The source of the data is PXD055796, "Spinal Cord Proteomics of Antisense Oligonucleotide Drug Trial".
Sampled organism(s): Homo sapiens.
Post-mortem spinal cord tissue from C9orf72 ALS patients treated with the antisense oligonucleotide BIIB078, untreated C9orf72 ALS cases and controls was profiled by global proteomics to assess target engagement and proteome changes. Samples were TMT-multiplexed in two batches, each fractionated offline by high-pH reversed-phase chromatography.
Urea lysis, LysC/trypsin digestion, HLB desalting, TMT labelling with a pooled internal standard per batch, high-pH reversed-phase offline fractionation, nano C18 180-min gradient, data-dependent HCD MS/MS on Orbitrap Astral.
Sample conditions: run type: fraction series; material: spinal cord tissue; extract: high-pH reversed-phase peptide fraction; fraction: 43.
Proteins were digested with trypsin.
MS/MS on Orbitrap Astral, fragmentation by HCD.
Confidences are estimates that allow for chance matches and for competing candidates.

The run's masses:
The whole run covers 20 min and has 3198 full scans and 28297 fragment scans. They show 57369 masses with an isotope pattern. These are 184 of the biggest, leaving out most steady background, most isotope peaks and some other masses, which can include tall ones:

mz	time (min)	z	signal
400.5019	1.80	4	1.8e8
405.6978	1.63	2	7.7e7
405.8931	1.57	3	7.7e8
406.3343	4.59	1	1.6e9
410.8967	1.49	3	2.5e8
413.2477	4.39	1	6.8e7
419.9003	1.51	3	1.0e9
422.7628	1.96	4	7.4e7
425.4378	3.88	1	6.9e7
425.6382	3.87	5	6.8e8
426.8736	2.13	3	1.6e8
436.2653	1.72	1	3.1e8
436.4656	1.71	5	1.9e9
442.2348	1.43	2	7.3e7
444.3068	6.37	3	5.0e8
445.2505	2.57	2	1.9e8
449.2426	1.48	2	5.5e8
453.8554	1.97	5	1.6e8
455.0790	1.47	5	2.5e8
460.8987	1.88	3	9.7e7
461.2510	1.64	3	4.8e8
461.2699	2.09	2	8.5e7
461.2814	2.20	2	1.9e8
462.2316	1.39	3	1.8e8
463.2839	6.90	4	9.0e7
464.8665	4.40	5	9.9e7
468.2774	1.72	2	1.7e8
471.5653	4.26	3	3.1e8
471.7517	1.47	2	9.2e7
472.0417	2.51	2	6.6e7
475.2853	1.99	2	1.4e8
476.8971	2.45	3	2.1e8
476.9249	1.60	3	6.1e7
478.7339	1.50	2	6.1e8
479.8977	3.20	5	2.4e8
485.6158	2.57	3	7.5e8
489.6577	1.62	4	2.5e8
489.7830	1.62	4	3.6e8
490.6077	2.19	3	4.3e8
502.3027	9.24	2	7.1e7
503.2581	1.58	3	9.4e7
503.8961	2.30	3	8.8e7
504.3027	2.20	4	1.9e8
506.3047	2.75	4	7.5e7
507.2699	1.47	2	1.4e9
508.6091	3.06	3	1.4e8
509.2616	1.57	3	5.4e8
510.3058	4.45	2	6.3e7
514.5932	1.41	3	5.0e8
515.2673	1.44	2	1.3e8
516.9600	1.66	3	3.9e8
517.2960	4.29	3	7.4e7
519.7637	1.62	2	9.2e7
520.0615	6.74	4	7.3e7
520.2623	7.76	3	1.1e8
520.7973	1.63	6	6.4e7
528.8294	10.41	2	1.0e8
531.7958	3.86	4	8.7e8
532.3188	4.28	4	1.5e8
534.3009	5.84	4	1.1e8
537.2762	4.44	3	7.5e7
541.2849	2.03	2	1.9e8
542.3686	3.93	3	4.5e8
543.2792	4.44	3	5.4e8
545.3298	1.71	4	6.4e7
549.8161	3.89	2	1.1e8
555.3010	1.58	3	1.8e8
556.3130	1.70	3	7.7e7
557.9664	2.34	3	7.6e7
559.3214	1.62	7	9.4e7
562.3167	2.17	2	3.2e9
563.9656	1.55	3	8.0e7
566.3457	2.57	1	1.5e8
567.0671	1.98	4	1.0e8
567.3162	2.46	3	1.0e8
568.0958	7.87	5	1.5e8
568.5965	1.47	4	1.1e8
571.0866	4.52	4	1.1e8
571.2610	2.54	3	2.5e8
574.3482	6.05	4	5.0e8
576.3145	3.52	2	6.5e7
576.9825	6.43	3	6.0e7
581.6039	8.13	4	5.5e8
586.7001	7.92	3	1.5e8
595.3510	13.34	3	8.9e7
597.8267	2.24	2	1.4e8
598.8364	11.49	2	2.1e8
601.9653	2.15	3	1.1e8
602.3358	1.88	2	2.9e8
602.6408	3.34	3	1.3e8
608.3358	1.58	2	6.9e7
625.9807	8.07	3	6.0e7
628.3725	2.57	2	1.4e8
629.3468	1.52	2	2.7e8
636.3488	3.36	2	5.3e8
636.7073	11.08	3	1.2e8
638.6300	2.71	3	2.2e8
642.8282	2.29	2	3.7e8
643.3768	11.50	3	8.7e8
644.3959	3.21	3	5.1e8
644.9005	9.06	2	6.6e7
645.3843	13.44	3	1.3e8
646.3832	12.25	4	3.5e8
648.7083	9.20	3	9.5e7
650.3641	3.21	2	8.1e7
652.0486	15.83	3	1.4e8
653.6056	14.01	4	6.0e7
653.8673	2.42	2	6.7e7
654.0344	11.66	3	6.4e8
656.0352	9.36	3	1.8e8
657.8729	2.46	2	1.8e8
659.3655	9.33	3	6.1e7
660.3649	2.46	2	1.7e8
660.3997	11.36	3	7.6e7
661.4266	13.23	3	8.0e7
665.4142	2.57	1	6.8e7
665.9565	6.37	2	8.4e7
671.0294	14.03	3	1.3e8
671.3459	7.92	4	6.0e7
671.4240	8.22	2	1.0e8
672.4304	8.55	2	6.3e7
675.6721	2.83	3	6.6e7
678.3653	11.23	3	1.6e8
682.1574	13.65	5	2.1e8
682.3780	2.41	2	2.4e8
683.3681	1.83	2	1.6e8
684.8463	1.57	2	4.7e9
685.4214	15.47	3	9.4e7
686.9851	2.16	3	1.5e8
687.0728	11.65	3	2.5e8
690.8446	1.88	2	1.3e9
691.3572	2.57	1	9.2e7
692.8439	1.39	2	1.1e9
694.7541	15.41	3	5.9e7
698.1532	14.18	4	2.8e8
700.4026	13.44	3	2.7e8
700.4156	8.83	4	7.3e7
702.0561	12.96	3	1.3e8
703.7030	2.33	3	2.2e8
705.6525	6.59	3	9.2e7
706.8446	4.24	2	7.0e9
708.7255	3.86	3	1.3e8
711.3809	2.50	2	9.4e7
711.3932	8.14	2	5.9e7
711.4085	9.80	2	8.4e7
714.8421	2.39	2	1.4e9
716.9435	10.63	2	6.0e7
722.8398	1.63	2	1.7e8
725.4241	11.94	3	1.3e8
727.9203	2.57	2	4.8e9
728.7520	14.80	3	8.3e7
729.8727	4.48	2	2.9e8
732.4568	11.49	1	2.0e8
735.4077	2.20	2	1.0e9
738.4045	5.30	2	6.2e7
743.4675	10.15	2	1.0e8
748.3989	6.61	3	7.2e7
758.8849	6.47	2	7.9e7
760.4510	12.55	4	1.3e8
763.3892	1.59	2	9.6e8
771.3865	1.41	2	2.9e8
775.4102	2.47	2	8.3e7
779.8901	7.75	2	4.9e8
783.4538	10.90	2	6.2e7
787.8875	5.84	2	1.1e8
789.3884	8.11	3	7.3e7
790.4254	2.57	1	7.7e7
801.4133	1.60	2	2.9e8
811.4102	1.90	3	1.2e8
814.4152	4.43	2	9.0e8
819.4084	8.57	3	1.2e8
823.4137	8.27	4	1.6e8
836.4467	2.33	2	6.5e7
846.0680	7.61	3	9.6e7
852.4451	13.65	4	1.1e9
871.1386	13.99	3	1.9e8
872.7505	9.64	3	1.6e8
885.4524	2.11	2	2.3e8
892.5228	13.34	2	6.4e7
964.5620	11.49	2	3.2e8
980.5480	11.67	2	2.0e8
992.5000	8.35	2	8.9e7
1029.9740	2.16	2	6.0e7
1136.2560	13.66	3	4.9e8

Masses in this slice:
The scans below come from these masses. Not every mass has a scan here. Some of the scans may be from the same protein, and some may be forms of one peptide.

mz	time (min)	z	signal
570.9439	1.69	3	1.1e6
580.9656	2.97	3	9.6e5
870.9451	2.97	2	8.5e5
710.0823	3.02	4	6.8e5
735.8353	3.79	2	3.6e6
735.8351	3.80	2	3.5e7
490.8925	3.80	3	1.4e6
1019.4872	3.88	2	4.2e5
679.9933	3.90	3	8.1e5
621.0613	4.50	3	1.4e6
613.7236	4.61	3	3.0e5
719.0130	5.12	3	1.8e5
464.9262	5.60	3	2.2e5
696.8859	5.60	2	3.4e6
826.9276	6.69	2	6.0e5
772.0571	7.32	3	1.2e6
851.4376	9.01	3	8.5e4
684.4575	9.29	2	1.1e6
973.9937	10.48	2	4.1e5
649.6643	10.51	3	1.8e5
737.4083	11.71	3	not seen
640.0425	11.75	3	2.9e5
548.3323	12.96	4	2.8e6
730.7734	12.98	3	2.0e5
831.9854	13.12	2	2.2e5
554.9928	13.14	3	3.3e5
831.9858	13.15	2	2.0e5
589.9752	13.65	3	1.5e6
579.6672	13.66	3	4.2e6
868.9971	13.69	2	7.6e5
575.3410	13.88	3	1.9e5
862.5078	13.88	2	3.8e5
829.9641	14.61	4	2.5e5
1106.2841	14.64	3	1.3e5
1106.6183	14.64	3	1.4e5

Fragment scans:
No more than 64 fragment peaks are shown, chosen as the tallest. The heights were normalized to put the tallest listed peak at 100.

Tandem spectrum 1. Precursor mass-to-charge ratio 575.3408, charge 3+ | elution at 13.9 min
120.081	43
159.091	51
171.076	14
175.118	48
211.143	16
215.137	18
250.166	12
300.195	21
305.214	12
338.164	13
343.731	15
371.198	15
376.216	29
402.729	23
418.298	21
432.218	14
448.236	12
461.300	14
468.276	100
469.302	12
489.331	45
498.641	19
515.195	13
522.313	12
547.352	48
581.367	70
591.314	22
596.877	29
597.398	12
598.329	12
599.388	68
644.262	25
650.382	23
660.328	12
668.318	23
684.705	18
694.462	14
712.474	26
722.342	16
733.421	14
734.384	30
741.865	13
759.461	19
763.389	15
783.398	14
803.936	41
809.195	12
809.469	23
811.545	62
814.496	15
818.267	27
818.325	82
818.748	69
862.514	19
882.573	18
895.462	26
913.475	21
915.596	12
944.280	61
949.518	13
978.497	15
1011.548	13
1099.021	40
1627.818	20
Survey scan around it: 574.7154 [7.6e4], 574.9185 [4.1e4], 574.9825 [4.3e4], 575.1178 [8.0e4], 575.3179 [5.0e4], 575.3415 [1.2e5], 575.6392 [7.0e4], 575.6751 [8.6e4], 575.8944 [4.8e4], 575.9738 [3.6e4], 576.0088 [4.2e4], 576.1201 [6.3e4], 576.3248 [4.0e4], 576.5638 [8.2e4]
Ranking: {"(tmtpro)-YLC(cam)TAVLPLLTR": "very high"}
What each peak is: 175.118 (y1), 599.388 (y5), 300.195 (y5++), 712.474 (y6), 811.545 (y7), 882.573 (y8), 468.276 (b1), 581.367 (b2), 913.475 (b5), 694.462 (y6-H2O), 895.462 (b5-H2O), 305.214 (whole tag)

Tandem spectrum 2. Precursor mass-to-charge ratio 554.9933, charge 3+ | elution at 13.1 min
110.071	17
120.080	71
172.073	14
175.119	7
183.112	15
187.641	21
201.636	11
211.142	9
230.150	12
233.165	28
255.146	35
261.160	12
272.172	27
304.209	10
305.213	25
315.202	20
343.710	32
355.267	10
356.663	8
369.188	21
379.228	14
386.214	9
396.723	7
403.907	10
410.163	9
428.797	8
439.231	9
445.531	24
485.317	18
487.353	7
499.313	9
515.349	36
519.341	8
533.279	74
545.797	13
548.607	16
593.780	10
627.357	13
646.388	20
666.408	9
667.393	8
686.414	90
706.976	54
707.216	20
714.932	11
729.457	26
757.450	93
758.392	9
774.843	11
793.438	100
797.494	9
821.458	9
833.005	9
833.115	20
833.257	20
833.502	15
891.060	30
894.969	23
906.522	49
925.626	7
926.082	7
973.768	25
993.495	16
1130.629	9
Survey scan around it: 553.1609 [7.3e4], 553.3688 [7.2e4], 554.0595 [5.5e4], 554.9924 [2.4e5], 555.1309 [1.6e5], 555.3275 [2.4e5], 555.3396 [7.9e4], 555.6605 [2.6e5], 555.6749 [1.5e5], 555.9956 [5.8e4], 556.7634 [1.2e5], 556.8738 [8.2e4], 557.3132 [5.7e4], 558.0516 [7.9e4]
Ranking: {"(tmtpro)-PINGAIFIFNPR": "very high"}
What each peak is: 175.119 (y1), 272.172 (y2), 386.214 (y3), 533.279 (y4), 793.438 (y6), 906.522 (y7), 515.349 (b2), 686.414 (b4), 757.450 (b5), 255.146 (y2-NH3), 369.188 (y3-NH3), 487.353 (a2), 729.457 (a5), 172.073 (int(NG)), 233.165 (int(IF-CO)), 261.160 (int(IF)), 120.080 (F immonium), 305.213 (whole tag)

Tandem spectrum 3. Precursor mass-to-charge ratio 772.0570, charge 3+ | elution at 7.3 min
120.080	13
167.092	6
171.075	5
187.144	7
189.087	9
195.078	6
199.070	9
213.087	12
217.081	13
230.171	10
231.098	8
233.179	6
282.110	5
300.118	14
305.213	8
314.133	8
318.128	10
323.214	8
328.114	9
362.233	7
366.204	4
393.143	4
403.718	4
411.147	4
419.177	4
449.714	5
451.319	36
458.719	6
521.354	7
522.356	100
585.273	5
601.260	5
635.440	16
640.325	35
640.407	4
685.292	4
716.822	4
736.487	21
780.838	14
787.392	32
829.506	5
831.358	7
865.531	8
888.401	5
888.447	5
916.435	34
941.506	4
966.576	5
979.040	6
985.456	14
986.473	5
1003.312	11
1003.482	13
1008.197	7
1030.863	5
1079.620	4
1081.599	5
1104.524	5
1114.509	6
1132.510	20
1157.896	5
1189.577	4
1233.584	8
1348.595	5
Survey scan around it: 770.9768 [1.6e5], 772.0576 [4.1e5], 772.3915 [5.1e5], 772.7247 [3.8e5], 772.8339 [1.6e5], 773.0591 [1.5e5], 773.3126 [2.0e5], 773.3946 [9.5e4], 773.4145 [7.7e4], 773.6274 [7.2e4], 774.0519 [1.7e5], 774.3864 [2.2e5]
Ranking: {"(tmtpro)-GYDFESETDTETIAK(tmtpro)": "very high"}
What each peak is: 451.319 (y1), 522.356 (y2), 635.440 (y3), 736.487 (y4), 865.531 (y5), 966.576 (y6), 1081.599 (y7), 362.233 (b1), 640.325 (b3), 787.392 (b4), 916.435 (b5), 1132.510 (b7), 1348.595 (b9), 985.456 (b6-H2O), 1114.509 (b7-H2O), 888.447 (a5), 189.087 (int(ES-CO)), 199.070 (int(ES-H2O)), 213.087 (int(ET-H2O)), 217.081 (int(ES)), 231.098 (int(ET)), 300.118 (int(SET-H2O)), 318.128 (int(SET)), 120.080 (F immonium), 305.213 (whole tag)

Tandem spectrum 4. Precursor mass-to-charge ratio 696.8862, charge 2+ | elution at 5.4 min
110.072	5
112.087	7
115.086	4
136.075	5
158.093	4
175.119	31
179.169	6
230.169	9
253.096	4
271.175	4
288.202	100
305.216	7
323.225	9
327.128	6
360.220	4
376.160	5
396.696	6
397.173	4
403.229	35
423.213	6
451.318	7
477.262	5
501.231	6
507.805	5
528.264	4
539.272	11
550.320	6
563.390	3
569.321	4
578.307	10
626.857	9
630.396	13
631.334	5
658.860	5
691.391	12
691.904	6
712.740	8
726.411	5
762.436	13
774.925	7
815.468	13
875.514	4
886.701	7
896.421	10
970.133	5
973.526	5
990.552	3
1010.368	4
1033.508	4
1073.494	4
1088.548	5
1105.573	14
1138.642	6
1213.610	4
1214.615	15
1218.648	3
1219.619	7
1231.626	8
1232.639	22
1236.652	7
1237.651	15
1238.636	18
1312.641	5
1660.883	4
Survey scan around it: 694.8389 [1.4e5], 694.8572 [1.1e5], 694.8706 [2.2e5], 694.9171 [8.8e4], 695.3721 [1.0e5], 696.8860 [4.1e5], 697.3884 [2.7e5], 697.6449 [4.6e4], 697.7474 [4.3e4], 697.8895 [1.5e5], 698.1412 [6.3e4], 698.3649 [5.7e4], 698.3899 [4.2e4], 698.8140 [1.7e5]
Ranking: {"(tmtpro)-SGEIAIDDIR": "very high"}
What each peak is: 175.119 (y1), 288.202 (y2), 403.229 (y3), 631.334 (y5), 815.468 (y7), 578.307 (b3), 691.391 (b4), 762.436 (b5), 875.514 (b6), 990.552 (b7), 1105.573 (b8), 1218.648 (b9), 158.093 (y1-NH3), 271.175 (y2-NH3), 501.231 (y4-NH3), 550.320 (a3), 112.087 (R-NH3 immonium), 305.216 (whole tag)

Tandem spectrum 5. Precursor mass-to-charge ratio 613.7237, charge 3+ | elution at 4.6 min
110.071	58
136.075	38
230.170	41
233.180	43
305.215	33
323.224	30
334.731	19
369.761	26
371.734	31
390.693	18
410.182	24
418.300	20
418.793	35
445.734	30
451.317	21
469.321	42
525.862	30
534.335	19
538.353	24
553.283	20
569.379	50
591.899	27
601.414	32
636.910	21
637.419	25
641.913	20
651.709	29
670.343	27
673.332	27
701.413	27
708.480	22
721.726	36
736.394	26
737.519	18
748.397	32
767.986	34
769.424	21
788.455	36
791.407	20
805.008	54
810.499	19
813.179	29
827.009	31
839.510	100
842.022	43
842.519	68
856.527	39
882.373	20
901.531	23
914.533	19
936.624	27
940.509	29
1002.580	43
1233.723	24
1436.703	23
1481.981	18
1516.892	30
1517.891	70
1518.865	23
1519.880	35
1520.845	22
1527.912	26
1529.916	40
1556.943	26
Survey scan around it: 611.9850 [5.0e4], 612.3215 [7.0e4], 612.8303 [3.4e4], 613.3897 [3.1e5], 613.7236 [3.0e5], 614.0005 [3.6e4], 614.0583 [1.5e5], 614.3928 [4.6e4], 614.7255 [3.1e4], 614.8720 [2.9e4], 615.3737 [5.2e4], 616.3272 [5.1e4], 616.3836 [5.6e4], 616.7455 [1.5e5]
Ranking: {"(tmtpro)-K(tmtpro)VTLSYSK(tmtpro) at M+1": "very high"}
What each peak is: 451.317 (y1), 538.353 (y2), 701.413 (y3), 788.455 (y4), 901.531 (y5), 1002.580 (y6), 737.519 (b1), 418.793 (b2++), 469.321 (b3++), 525.862 (b4++), 569.379 (b5++), 136.075 (Y immonium), 305.215 (whole tag)

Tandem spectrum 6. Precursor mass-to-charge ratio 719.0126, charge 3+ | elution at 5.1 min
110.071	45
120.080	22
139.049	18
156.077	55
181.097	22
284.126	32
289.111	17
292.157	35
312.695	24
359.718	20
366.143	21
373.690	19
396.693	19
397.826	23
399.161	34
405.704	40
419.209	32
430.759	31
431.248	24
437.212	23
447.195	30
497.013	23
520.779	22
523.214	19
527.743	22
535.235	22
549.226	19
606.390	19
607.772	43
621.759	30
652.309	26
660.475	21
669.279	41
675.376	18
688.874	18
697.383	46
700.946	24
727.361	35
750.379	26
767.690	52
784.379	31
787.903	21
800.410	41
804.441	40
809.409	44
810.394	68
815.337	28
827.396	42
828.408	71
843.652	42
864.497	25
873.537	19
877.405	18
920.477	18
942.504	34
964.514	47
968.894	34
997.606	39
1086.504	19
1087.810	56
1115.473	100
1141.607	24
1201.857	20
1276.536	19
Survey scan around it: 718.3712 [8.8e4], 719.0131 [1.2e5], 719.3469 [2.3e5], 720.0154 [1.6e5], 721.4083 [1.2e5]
Ranking: {"(tmtpro)-YDGSTIVPGEQGAEYQH": "moderate"}
What each peak is: 156.077 (y1), 447.195 (y3), 1115.473 (y10), 607.772 (y11++), 727.361 (b4), 828.408 (b5), 815.337 (y7-NH3), 549.226 (y10-H2O++), 810.394 (b5-H2O), 800.410 (a5), 284.126 (int(PGE)), 110.071 (H immonium)

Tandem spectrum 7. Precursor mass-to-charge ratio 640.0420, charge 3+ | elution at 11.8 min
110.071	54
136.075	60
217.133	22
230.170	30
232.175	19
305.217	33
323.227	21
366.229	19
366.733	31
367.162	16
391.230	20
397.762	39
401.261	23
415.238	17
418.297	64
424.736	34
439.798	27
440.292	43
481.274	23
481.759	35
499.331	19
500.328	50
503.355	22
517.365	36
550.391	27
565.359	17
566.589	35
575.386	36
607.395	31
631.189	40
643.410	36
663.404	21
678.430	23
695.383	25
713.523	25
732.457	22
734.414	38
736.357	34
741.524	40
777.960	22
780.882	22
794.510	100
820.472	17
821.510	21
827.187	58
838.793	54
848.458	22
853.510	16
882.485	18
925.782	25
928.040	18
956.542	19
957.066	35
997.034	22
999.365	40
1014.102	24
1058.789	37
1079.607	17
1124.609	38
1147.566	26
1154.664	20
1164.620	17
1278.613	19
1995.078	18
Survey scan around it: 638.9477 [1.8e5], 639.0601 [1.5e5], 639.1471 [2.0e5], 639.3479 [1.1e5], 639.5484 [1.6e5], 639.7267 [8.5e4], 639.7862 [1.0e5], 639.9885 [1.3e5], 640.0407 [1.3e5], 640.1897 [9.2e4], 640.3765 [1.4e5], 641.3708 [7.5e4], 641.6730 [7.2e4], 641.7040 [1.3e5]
Ranking: {"(tmtpro)-VVAC(cam)NLYPFVK(tmtpro)": "very high"}
What each peak is: 550.391 (y2), 794.510 (y4), 397.762 (y4++), 503.355 (b2), 734.414 (b4), 848.458 (b5), 1124.609 (b7), 820.472 (a5), 136.075 (Y immonium), 305.217 (whole tag)

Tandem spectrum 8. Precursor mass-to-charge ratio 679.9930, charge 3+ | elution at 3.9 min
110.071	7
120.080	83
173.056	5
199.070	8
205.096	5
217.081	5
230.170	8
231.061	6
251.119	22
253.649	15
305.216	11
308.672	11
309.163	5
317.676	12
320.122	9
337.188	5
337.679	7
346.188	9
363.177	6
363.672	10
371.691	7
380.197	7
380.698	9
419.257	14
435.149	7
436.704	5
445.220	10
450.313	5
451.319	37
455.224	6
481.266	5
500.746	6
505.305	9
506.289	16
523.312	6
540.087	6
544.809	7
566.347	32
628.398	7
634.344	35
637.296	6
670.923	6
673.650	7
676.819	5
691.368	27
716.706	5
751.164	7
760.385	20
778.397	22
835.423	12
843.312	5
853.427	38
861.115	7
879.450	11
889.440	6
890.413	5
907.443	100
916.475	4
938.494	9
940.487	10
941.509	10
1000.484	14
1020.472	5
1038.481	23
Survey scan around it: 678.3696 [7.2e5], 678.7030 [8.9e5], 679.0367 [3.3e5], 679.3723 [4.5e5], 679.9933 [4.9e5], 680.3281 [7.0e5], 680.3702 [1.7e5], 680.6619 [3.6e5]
Ranking: {"(tmtpro)-NSQGSEMFGDDDK(tmtpro)": "very high"}
What each peak is: 451.319 (y1), 566.347 (y2), 853.427 (y5), 1000.484 (y6), 500.746 (y6++), 419.257 (b1), 506.289 (b2), 634.344 (b3), 691.368 (b4), 778.397 (b5), 907.443 (b6), 1038.481 (b7), 835.423 (y5-H2O), 760.385 (b5-H2O), 889.440 (b6-H2O), 890.413 (b6-NH3), 1020.472 (b7-H2O), 879.450 (a6), 173.056 (int(GD)), 199.070 (int(SE-H2O)), 205.096 (int(FG)), 217.081 (int(SE)), 231.061 (int(DD)), 320.122 (int(FGD)), 435.149 (int(FGDD)), 120.080 (F immonium), 305.216 (whole tag)

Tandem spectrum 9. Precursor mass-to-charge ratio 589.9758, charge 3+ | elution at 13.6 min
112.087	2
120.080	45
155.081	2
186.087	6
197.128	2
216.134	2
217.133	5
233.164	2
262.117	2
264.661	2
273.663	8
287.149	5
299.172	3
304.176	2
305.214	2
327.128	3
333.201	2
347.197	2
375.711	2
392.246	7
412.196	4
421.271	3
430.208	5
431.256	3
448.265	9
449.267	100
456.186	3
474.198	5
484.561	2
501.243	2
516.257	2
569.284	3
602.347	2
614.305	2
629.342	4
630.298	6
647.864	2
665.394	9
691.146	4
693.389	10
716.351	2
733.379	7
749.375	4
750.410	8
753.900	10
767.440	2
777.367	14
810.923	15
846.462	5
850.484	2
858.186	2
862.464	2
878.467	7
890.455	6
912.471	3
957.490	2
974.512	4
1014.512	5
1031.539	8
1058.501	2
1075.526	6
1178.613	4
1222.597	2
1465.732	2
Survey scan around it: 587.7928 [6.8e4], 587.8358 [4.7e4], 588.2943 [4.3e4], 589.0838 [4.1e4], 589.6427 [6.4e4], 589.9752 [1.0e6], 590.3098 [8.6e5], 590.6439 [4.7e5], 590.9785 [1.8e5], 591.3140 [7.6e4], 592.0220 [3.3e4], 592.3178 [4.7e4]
Ranking: no peptide assigned

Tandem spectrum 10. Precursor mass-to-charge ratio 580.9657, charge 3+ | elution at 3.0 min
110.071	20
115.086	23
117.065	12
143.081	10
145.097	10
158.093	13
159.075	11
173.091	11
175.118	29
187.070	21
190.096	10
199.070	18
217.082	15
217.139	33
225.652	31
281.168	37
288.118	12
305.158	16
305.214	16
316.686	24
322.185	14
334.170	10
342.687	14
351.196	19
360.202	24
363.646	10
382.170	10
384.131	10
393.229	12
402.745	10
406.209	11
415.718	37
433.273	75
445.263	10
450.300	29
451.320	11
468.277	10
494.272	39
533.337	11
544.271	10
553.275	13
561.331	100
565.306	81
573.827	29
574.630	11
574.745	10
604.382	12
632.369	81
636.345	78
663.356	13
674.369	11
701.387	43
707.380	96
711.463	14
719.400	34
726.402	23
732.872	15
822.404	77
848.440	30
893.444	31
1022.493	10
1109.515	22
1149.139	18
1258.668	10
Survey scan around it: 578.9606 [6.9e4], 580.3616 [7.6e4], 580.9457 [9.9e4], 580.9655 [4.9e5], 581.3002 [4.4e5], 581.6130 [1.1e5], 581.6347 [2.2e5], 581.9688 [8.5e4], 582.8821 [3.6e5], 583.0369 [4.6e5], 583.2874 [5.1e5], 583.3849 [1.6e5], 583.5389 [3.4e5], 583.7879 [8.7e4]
Ranking: {"(tmtpro)-QQASEADAAAATFR": "very high"}
What each peak is: 175.118 (y1), 322.185 (y2), 494.272 (y4), 565.306 (y5), 636.345 (y6), 707.380 (y7), 822.404 (y8), 893.444 (y9), 1022.493 (y10), 1109.515 (y11), 433.273 (b1), 561.331 (b2), 632.369 (b3), 719.400 (b4), 848.440 (b5), 158.093 (y1-NH3), 305.158 (y2-NH3), 406.209 (y3-NH3), 701.387 (b4-H2O), 533.337 (a2), 115.086 (int(AA-CO)), 143.081 (int(AA)), 145.097 (int(AT-CO)), 159.075 (int(AS)), 173.091 (int(AT)), 187.070 (int(AD)), 199.070 (int(SE-H2O)), 217.082 (int(SE)), 288.118 (int(ASE)), 305.214 (whole tag)

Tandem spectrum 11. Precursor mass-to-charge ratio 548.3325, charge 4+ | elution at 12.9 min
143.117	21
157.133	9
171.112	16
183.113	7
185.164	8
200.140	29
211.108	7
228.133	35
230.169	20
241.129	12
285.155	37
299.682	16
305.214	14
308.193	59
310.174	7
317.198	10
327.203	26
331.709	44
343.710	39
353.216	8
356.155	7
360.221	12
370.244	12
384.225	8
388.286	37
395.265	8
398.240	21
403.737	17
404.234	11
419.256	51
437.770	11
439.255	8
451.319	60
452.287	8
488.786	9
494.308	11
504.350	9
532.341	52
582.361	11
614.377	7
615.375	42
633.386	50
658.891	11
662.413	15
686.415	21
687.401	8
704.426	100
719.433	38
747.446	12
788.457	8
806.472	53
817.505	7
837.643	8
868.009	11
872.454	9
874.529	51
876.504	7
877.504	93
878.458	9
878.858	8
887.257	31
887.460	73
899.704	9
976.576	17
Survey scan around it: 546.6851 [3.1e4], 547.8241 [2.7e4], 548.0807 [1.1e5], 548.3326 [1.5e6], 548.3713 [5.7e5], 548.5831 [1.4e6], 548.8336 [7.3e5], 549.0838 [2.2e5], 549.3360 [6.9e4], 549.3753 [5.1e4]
Ranking: {"(tmtpro)-NLTALGLNLVASGGT(-h2o)AK(tmtpro)": "high"}
What each peak is: 451.319 (y1), 662.413 (y4), 331.709 (y4++), 719.433 (y5), 360.221 (y5++), 806.472 (y6), 403.737 (y6++), 877.504 (y7), 439.255 (y7++), 976.576 (y8), 488.786 (y8++), 658.891 (y11++), 687.401 (y12++), 419.256 (b1), 532.341 (b2), 633.386 (b3), 704.426 (b4), 817.505 (b5), 874.529 (b6), 788.457 (y6-H2O), 615.375 (b3-H2O), 686.415 (b4-H2O), 504.350 (a2), 143.117 (int(LG-CO)), 171.112 (int(LG)), 200.140 (int(LN-CO)), 228.133 (int(LN)), 285.155 (int(GLN)), 327.203 (int(NLV)), 398.240 (int(LGLN)), 305.214 (whole tag)

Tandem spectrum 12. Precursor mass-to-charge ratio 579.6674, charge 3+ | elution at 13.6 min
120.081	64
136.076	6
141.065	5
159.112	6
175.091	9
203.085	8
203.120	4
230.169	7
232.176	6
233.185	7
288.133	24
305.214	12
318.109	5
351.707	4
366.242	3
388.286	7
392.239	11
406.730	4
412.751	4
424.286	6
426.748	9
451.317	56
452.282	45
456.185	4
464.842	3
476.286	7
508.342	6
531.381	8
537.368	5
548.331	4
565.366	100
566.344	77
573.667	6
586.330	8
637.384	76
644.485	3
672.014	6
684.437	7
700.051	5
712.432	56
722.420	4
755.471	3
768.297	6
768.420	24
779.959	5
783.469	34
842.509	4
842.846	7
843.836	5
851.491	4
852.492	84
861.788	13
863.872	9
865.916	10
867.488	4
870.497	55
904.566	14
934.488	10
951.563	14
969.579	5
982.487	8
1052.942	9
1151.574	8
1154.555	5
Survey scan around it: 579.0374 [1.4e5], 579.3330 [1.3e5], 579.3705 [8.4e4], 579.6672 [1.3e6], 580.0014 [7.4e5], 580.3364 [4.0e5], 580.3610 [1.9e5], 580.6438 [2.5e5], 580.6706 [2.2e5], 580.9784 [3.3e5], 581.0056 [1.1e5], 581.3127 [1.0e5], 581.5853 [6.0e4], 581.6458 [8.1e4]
Ranking: {"(tmtpro)-FLFASVMADK(tmtpro)": "very high"}
What each peak is: 451.317 (y1), 566.344 (y2), 637.384 (y3), 768.420 (y4), 867.488 (y5), 452.282 (b1), 565.366 (b2), 712.432 (b3), 783.469 (b4), 870.497 (b5), 548.331 (y2-H2O), 852.492 (b5-H2O), 951.563 (b6-H2O), 424.286 (a1), 537.368 (a2), 684.437 (a3), 755.471 (a4), 842.509 (a5), 573.667 (precursor-H2O+++), 175.091 (int(MA-CO)), 203.085 (int(MA)), 318.109 (int(MAD)), 120.081 (F immonium), 305.214 (whole tag)

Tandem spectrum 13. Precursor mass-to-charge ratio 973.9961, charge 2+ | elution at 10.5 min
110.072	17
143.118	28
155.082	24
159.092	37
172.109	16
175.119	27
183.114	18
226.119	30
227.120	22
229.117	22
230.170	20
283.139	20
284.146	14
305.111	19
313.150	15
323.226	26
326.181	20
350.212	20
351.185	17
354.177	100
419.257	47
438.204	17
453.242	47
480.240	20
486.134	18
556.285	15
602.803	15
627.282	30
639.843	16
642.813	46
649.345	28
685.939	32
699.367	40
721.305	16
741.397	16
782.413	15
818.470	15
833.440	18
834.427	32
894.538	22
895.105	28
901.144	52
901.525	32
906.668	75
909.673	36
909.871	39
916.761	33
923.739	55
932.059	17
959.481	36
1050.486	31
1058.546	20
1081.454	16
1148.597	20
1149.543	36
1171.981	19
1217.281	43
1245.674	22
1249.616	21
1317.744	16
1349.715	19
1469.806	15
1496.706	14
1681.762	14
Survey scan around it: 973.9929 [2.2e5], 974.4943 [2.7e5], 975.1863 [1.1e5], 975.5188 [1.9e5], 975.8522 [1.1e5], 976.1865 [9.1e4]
Ranking: {"(tmtpro)-NAIDDGC(cam)VVPGAGAVEV": "low"}
What each peak is: 699.367 (y8), 419.257 (b1), 833.440 (b5), 1050.486 (b7), 1149.543 (b8), 229.117 (y2-H2O)

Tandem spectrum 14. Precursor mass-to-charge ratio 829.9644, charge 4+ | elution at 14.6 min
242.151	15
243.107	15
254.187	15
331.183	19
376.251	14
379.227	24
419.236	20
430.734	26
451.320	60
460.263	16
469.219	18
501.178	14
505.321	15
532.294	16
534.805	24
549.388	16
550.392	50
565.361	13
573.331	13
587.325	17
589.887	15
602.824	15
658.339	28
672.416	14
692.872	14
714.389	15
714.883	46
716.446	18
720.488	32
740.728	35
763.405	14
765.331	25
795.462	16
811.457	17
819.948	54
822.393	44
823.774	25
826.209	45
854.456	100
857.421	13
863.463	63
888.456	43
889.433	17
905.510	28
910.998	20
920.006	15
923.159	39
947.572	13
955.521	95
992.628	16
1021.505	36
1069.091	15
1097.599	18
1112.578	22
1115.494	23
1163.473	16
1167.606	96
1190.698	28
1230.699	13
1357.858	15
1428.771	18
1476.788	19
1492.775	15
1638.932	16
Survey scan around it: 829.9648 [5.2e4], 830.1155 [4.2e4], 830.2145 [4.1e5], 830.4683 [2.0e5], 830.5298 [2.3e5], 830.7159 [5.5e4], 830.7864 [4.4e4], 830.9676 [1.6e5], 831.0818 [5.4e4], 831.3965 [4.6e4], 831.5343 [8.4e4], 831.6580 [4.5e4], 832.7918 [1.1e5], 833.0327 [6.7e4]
Ranking: {"(tmtpro)-GRPGFYFGELPLSLAAC(cam)TNQLGIVK(tmtpro)": "high"}
What each peak is: 451.320 (y1), 550.392 (y2), 720.488 (y4), 672.416 (b4), 658.339 (b9++), 1428.771 (b10), 714.883 (b10++), 763.405 (b11++), 819.948 (b12++), 863.463 (b13++), 920.006 (b14++), 955.521 (b15++), 1112.578 (b7-NH3), 854.456 (b13-H2O++), 910.998 (b14-H2O++)

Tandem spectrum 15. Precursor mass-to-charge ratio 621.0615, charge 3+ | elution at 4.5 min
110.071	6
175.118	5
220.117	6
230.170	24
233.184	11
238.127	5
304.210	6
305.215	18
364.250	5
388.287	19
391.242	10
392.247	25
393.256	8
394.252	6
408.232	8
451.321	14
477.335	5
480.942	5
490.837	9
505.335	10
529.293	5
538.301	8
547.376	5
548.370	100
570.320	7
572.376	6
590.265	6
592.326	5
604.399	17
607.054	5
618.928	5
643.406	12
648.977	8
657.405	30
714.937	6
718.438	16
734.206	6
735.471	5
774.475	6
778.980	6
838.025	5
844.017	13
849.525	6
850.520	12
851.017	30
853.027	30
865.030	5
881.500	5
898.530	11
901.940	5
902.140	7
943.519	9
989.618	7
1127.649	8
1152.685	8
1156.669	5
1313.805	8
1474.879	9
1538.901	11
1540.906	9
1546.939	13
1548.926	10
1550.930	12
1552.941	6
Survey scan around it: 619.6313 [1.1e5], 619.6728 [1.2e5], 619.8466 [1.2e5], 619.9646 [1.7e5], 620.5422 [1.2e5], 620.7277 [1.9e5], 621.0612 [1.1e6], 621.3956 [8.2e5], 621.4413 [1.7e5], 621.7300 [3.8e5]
Ranking: {"(tmtpro)-SIVNYK(tmtpro)PK(tmtpro)": "very high"}
What each peak is: 451.321 (y1), 548.370 (y2), 490.837 (y3++), 572.376 (y4++), 735.471 (y7++), 392.247 (b1), 505.335 (b2), 604.399 (b3), 718.438 (b4), 881.500 (b5), 1313.805 (b6), 657.405 (b6++), 364.250 (a1), 477.335 (a2), 305.215 (whole tag)

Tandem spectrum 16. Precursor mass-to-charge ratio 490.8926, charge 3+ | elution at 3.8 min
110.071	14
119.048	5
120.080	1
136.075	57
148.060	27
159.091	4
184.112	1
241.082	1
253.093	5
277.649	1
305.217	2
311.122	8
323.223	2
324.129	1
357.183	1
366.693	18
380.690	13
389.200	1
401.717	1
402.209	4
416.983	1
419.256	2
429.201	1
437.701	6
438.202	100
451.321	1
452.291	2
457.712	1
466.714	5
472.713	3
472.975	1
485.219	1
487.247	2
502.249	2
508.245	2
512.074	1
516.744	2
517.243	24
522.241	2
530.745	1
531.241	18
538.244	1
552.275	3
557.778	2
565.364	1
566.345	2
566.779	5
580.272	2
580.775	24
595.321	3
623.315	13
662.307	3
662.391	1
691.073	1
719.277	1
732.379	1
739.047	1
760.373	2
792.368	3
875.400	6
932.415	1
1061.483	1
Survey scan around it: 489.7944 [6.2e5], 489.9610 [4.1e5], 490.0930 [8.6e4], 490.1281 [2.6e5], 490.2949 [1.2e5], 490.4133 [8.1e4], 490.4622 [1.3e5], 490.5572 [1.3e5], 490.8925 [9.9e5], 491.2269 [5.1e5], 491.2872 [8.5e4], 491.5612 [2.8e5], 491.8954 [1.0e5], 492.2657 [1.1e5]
Ranking: {"(tmtpro)-SC(cam)AHDWVYE": "very high"}
What each peak is: 148.060 (y1), 311.122 (y2), 552.275 (b2), 623.315 (b3), 760.373 (b4), 380.690 (b4++), 875.400 (b5), 438.202 (b5++), 1061.483 (b6), 531.241 (b6++), 580.775 (b7++), 662.307 (b8++), 429.201 (b5-H2O++), 522.241 (b6-H2O++), 595.321 (a3), 732.379 (a4), 485.219 (precursor-NH3+++), 253.093 (int(HD)), 324.129 (int(AHD)), 110.071 (H immonium), 136.075 (Y immonium), 159.091 (W immonium)

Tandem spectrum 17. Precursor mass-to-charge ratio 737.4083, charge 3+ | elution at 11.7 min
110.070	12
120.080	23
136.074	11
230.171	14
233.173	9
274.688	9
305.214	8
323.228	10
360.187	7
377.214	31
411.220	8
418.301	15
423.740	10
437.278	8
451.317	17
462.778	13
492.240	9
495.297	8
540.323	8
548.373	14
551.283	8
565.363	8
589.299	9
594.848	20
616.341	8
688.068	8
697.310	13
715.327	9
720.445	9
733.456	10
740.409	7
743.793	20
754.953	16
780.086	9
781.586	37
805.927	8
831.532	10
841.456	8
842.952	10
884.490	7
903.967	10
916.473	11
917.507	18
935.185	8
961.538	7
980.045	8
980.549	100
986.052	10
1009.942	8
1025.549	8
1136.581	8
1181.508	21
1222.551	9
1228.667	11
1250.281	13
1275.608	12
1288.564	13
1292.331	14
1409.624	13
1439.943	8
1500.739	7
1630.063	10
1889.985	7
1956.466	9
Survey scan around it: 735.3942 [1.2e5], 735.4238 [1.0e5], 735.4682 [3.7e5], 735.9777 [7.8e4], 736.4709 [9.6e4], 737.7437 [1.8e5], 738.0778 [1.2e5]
Ranking: {"(tmtpro)-FLFASVMADK(tmtpro)DTTR": "high"}
What each peak is: 377.214 (y3), 492.240 (y4), 462.778 (y5++), 565.363 (b2), 917.507 (b11++), 360.187 (y3-NH3), 120.080 (F immonium), 305.214 (whole tag)

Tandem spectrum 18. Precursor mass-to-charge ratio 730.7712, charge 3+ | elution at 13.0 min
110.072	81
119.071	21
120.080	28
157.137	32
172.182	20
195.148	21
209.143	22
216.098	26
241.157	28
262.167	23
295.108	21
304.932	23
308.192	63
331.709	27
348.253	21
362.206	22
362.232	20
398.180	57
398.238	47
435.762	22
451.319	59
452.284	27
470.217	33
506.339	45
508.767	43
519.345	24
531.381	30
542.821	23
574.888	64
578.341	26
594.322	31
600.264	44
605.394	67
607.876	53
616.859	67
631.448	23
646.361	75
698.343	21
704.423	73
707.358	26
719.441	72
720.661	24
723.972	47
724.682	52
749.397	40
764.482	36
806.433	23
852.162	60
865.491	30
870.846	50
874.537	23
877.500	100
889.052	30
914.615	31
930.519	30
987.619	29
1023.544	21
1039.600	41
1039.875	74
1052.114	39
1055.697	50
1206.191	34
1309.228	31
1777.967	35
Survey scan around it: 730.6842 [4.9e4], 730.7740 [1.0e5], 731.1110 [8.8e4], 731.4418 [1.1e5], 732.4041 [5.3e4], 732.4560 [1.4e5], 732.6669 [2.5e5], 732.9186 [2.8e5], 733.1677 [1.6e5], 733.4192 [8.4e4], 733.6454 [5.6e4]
Same neutral mass as scan 11, at another charge and at about the same time. Shared peaks include that scan's b4, b6, y1, y4++, y5 and y7.
Ranking: {"(tmtpro)-NLTALGLNLVASGGT(-h2o)AK(tmtpro)": "high"}
What each peak is: 451.319 (y1), 605.394 (y3), 331.709 (y4++), 719.441 (y5), 877.500 (y7), 704.423 (b4), 874.537 (b6), 987.619 (b7)

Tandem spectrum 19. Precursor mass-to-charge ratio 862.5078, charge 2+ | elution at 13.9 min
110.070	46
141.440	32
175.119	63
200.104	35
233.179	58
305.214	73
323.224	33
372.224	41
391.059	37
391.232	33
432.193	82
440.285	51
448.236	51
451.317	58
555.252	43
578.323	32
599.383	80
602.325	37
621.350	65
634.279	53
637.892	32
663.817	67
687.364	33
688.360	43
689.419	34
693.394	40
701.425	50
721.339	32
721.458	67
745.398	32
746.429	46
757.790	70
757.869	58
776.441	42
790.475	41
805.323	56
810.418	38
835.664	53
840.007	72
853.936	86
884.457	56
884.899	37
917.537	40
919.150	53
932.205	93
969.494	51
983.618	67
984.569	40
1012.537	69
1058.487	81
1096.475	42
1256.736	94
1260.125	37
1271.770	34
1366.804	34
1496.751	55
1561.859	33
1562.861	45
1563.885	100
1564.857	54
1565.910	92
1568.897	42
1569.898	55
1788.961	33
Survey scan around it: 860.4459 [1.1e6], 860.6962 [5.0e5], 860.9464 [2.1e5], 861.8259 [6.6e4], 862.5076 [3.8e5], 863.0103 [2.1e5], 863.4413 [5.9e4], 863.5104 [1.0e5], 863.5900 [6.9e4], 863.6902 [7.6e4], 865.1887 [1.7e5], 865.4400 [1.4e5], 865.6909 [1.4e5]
Ranking: {"(tmtpro)-YLC(cam)TAVLPLLTR": "high"}
What each peak is: 175.119 (y1), 599.383 (y5), 983.618 (y9), 1256.736 (y11), 1012.537 (b6), 372.224 (y3-NH3), 440.285 (a1), 305.214 (whole tag)

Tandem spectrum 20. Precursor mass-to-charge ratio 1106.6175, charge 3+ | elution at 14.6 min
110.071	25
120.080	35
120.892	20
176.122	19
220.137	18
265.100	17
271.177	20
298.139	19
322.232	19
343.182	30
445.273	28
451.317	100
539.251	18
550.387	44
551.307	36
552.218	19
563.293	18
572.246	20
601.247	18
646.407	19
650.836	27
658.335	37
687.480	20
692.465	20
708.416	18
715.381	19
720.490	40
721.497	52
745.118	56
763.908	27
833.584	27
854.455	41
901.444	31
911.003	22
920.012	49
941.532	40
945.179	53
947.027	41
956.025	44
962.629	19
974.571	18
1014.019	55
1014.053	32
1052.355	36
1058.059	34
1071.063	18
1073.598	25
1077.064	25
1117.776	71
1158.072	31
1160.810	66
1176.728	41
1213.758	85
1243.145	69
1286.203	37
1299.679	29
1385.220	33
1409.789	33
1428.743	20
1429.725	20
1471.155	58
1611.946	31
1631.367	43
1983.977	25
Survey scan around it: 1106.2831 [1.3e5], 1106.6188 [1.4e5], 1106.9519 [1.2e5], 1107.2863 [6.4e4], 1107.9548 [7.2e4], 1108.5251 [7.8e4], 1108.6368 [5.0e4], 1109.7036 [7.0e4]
Ranking: {"(tmtpro)-GRPGFYFGELPLSLAAC(cam)TNQLGIVK(tmtpro) at M+1": "high"}
What each peak is: 451.317 (y1), 550.387 (y2), 720.490 (y4), 833.584 (y5), 1176.728 (y8), 658.335 (b9++), 1428.743 (b10), 920.012 (b14++), 1071.063 (b17++), 854.455 (b13-H2O++), 911.003 (b14-H2O++), 947.027 (b15-NH3++), 120.080 (F immonium), 721.497 (y4 iso1)

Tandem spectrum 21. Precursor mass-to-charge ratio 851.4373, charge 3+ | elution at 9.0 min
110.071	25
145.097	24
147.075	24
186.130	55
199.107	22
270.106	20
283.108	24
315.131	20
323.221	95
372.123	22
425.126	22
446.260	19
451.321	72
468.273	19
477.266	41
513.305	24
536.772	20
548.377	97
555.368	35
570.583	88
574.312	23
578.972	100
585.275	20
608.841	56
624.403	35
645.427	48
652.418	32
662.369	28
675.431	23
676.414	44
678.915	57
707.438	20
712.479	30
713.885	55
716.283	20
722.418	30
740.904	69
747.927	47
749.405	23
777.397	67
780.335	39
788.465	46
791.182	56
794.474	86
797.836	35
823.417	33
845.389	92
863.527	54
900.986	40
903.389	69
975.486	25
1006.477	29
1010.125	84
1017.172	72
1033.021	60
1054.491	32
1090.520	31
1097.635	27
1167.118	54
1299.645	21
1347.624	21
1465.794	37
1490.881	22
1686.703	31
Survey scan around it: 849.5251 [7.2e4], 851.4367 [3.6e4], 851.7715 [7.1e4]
Ranking: {"(tmtpro)-VDEEPTNEEDNLFAPPK(tmtpro)": "high"}
What each peak is: 451.321 (y1), 548.377 (y2), 645.427 (y3), 323.221 (y3++), 863.527 (y5), 777.397 (b4), 975.486 (b6), 1347.624 (b9), 749.405 (a4)

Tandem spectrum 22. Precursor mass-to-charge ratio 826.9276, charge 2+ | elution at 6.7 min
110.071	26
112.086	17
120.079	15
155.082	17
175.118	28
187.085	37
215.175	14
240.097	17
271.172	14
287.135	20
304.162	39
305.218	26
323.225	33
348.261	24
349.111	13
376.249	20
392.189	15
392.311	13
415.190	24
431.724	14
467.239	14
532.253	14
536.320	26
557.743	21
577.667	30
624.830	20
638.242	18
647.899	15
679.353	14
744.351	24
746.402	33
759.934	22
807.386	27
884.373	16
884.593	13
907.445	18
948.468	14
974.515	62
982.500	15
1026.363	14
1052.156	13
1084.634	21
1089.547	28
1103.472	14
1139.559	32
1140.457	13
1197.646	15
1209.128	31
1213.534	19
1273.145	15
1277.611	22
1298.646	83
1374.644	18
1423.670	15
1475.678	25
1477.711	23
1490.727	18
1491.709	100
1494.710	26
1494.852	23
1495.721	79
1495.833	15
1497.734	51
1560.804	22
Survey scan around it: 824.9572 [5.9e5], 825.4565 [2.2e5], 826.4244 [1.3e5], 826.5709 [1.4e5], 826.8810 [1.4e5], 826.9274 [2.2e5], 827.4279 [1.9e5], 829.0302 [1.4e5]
Ranking: {"(tmtpro)-AGMDVELTVEER": "very high"}
What each peak is: 175.118 (y1), 304.162 (y2), 746.402 (y6), 974.515 (y8), 1089.547 (y9), 1277.611 (y11), 376.249 (b1), 679.353 (b4), 907.445 (b6), 287.135 (y2-NH3), 415.190 (y3-H2O), 348.261 (a1), 536.320 (a3), 112.086 (R-NH3 immonium)

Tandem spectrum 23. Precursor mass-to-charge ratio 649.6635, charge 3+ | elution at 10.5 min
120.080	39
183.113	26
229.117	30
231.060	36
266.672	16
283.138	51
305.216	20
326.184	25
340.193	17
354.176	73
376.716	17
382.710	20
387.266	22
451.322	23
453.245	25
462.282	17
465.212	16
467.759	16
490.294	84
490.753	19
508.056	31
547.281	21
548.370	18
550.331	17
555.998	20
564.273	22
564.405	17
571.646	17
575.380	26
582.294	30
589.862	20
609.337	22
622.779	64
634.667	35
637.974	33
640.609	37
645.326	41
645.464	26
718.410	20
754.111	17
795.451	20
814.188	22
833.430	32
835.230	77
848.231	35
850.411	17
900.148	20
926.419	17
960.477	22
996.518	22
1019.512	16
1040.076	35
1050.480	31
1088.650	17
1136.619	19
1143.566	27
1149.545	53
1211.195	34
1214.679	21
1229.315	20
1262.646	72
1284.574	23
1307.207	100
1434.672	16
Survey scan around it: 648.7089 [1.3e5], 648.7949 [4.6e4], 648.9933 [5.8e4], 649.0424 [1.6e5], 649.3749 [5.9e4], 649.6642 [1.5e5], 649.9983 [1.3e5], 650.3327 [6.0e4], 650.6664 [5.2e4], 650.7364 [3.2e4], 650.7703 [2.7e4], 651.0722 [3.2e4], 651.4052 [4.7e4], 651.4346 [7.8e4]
Ranking: {"(tmtpro)-NAIDDGC(cam)VVPGAGAVEV": "moderate"}
What each peak is: 490.294 (b2), 718.410 (b4), 833.430 (b5), 1050.480 (b7), 1149.545 (b8), 229.117 (y2-H2O), 575.380 (a3), 305.216 (whole tag)

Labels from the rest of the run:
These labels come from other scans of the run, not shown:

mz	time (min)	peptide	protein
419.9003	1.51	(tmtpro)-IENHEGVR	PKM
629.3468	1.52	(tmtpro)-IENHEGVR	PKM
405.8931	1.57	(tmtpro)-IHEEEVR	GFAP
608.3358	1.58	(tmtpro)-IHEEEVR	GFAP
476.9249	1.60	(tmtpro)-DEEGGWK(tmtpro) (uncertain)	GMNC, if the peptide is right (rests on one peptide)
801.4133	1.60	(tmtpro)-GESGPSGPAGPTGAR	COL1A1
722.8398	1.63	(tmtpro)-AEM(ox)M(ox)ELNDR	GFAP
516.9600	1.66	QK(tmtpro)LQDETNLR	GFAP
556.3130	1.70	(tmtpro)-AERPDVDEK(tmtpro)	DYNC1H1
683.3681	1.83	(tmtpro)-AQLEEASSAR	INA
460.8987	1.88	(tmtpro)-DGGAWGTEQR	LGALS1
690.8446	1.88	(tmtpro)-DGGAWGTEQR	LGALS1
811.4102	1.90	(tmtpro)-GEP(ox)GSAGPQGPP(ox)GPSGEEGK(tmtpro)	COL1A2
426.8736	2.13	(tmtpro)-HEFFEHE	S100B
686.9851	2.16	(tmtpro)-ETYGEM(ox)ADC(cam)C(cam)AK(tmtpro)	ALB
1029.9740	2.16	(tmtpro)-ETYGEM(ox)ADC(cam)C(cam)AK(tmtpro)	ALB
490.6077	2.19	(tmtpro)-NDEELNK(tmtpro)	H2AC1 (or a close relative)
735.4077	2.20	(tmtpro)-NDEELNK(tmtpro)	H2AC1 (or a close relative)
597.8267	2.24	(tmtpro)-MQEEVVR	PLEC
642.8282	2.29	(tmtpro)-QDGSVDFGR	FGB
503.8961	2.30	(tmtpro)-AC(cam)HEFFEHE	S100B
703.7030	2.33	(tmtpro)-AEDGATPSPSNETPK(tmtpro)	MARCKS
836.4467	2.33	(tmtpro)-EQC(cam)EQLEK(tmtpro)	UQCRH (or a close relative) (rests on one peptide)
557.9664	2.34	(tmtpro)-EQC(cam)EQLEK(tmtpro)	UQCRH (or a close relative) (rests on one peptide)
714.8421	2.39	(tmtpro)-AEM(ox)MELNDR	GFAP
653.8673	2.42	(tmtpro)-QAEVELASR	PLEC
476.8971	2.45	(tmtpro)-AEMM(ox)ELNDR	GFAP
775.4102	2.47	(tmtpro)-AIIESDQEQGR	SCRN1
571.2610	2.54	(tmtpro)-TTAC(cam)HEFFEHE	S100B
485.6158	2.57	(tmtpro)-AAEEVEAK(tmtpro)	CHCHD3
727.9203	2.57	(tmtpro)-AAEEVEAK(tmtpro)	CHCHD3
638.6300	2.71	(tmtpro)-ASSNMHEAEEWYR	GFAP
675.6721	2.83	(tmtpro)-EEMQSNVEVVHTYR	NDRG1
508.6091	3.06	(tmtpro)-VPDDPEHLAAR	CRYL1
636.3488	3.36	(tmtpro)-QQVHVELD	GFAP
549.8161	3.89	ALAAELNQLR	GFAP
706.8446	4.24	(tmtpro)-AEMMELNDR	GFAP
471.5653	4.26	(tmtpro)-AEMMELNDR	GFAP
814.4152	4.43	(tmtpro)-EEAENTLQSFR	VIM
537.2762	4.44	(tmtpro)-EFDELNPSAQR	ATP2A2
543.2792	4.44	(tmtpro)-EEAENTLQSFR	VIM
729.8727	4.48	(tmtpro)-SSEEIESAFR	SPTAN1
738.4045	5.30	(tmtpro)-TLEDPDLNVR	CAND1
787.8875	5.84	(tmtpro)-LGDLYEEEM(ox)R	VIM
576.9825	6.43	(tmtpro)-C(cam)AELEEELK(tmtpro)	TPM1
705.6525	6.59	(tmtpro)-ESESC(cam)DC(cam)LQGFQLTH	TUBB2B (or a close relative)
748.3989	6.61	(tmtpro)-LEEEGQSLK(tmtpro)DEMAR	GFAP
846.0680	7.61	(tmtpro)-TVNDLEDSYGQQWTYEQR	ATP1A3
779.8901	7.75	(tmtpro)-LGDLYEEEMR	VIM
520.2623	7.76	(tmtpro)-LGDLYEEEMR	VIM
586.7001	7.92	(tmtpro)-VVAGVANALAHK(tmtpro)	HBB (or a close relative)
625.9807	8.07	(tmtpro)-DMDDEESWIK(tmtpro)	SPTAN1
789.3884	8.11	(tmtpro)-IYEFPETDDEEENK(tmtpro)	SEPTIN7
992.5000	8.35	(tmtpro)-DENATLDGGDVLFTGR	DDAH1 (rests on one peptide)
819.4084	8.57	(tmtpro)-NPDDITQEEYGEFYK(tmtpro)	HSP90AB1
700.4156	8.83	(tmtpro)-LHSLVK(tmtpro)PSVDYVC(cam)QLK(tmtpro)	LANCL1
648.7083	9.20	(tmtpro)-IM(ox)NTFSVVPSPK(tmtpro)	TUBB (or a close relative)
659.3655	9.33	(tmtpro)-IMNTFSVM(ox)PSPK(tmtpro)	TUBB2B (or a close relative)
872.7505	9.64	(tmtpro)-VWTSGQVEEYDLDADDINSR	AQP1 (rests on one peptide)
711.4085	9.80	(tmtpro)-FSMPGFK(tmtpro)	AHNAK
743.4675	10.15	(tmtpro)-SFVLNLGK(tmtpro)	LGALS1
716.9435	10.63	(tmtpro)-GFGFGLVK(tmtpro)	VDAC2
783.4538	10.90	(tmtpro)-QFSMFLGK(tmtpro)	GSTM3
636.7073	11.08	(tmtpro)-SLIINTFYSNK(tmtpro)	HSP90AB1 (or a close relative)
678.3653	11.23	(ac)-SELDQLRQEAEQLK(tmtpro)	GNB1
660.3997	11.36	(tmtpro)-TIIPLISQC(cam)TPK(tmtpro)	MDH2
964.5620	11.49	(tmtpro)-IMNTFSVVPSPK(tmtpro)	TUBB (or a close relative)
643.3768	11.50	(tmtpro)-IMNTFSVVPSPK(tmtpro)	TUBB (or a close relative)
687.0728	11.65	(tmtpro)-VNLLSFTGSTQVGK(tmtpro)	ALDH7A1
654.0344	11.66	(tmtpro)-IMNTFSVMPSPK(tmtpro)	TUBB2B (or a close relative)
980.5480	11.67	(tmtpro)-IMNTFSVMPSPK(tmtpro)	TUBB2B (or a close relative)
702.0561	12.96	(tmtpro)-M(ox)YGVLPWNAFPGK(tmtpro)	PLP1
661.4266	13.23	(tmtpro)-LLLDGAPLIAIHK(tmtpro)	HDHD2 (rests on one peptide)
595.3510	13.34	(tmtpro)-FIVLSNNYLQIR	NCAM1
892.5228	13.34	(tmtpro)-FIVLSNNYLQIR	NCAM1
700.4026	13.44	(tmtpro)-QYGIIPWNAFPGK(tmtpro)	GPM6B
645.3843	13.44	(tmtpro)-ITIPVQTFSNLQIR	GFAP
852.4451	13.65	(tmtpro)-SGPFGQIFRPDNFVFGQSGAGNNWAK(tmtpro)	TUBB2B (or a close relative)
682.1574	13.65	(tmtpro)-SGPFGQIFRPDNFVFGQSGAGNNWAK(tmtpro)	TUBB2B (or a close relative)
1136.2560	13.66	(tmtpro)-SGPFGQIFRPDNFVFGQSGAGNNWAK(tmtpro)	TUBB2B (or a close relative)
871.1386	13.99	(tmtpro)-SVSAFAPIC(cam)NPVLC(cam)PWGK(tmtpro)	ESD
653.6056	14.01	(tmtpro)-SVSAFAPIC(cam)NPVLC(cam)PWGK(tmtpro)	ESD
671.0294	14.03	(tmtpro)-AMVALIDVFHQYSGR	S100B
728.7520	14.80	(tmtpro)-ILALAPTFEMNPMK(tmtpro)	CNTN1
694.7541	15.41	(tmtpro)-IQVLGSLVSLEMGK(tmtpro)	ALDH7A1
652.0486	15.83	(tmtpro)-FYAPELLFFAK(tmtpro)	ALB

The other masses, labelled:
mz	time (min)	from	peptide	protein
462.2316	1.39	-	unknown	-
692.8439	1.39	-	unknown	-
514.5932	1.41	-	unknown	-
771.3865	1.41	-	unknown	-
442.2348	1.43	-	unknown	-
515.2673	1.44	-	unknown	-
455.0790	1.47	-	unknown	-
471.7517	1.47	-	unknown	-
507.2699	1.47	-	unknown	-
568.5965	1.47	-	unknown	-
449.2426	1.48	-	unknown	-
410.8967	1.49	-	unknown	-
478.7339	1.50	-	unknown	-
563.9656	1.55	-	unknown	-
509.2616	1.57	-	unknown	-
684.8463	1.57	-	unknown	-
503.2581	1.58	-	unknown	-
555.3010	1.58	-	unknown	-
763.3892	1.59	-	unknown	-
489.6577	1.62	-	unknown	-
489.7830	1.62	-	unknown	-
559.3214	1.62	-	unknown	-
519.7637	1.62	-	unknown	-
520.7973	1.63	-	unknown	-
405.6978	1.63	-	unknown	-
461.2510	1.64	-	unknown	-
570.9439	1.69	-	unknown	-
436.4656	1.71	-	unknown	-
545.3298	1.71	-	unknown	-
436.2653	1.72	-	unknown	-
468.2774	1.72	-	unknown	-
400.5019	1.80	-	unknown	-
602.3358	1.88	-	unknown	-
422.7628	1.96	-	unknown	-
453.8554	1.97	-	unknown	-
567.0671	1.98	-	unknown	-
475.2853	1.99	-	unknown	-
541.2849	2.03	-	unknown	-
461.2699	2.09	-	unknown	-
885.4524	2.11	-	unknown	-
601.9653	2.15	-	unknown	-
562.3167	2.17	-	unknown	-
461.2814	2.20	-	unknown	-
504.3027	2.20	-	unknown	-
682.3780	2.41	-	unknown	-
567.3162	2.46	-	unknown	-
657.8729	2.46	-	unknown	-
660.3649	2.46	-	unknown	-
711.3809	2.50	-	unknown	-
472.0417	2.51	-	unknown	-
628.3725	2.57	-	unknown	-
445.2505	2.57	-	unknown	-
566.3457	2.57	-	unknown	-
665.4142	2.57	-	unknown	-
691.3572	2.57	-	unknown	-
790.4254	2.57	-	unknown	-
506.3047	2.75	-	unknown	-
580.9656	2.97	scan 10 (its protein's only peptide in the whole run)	(tmtpro)-QQASEADAAAATFR	GALT (rests on one peptide)
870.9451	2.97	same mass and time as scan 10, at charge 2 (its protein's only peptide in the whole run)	(tmtpro)-QQASEADAAAATFR	GALT (rests on one peptide)
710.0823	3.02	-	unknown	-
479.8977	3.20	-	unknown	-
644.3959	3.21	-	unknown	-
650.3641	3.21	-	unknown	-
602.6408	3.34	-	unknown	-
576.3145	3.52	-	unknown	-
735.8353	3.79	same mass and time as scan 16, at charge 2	(tmtpro)-SC(cam)AHDWVYE	NME2 (or a close relative)
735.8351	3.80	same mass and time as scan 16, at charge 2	(tmtpro)-SC(cam)AHDWVYE	NME2 (or a close relative)
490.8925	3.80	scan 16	(tmtpro)-SC(cam)AHDWVYE	NME2 (or a close relative)
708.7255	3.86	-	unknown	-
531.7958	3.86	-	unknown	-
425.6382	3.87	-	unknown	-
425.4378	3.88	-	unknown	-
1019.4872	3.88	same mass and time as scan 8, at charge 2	(tmtpro)-NSQGSEMFGDDDK(tmtpro)	DSP
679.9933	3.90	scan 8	(tmtpro)-NSQGSEMFGDDDK(tmtpro)	DSP
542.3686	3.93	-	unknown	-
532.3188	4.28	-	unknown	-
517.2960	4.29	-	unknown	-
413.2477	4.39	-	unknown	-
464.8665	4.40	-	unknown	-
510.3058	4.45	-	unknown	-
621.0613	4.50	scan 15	(tmtpro)-SIVNYK(tmtpro)PK(tmtpro)	ACTN1
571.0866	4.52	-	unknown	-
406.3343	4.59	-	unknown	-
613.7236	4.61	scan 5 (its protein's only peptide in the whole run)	(tmtpro)-K(tmtpro)VTLSYSK(tmtpro) at M+1	WASHC2C (or a close relative) (rests on one peptide)
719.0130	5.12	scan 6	(tmtpro)-YDGSTIVPGEQGAEYQH (uncertain)	COTL1, if the peptide is right
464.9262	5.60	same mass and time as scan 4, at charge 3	(tmtpro)-SGEIAIDDIR	NRP2
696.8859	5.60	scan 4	(tmtpro)-SGEIAIDDIR	NRP2
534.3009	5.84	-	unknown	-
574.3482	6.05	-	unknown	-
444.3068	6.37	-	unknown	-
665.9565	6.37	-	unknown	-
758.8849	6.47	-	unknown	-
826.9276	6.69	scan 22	(tmtpro)-AGMDVELTVEER	YWHAE
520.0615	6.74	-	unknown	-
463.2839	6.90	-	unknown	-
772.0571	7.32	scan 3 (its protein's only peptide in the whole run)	(tmtpro)-GYDFESETDTETIAK(tmtpro)	GFPT1 (rests on one peptide)
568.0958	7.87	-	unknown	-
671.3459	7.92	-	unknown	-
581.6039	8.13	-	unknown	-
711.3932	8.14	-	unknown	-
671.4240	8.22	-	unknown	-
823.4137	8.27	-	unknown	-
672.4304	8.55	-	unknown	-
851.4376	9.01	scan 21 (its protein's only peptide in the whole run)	(tmtpro)-VDEEPTNEEDNLFAPPK(tmtpro)	WASHC2C (rests on one peptide)
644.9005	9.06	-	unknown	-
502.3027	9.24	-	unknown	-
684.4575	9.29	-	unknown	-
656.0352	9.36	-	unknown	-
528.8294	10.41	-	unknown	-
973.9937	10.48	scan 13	(tmtpro)-NAIDDGC(cam)VVPGAGAVEV (uncertain)	CCT6A, if the peptide is right
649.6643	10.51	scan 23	(tmtpro)-NAIDDGC(cam)VVPGAGAVEV (uncertain)	CCT6A, if the peptide is right
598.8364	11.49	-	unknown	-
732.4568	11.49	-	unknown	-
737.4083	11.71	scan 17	(tmtpro)-FLFASVMADK(tmtpro)DTTR	SORT1
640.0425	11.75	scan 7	(tmtpro)-VVAC(cam)NLYPFVK(tmtpro)	ATIC
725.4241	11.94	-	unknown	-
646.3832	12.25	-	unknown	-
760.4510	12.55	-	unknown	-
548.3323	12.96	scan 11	(tmtpro)-NLTALGLNLVASGGT(-h2o)AK(tmtpro)	ATIC
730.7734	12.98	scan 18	(tmtpro)-NLTALGLNLVASGGT(-h2o)AK(tmtpro)	ATIC
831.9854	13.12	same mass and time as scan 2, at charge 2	(tmtpro)-PINGAIFIFNPR	PRPF8
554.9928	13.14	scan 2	(tmtpro)-PINGAIFIFNPR	PRPF8
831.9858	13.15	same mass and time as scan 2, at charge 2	(tmtpro)-PINGAIFIFNPR	PRPF8
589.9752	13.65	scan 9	unknown	-
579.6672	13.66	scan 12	(tmtpro)-FLFASVMADK(tmtpro)	SORT1
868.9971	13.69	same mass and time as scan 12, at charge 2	(tmtpro)-FLFASVMADK(tmtpro)	SORT1
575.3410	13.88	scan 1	(tmtpro)-YLC(cam)TAVLPLLTR	RYR2
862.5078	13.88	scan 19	(tmtpro)-YLC(cam)TAVLPLLTR	RYR2
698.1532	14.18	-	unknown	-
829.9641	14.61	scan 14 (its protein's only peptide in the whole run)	(tmtpro)-GRPGFYFGELPLSLAAC(cam)TNQLGIVK(tmtpro)	TRPV1 (rests on one peptide)
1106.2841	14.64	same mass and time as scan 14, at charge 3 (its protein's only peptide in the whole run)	(tmtpro)-GRPGFYFGELPLSLAAC(cam)TNQLGIVK(tmtpro)	TRPV1 (rests on one peptide)
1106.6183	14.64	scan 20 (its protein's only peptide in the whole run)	(tmtpro)-GRPGFYFGELPLSLAAC(cam)TNQLGIVK(tmtpro) at M+1	TRPV1 (rests on one peptide)
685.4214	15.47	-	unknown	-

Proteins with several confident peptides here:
- Scans 5 and 21: 2 peptides of Isoform 6 of WASH complex subunit 2C (WASHC2C, Q9Y4E1-5). These scans cover residues 305-321 and 492-499 of its 1245 residues. 1 of the peptides could also come from a close relative.
- Scans 7, 11 and 18: 2 peptides of Bifunctional purine biosynthesis protein ATIC (ATIC, P31939). These scans cover residues 23-39 and 98-108 of its 592 residues.
- Scans 12 and 17: 2 peptides of Sortilin (SORT1, Q99523). These scans cover residues 312-325 of its 831 residues.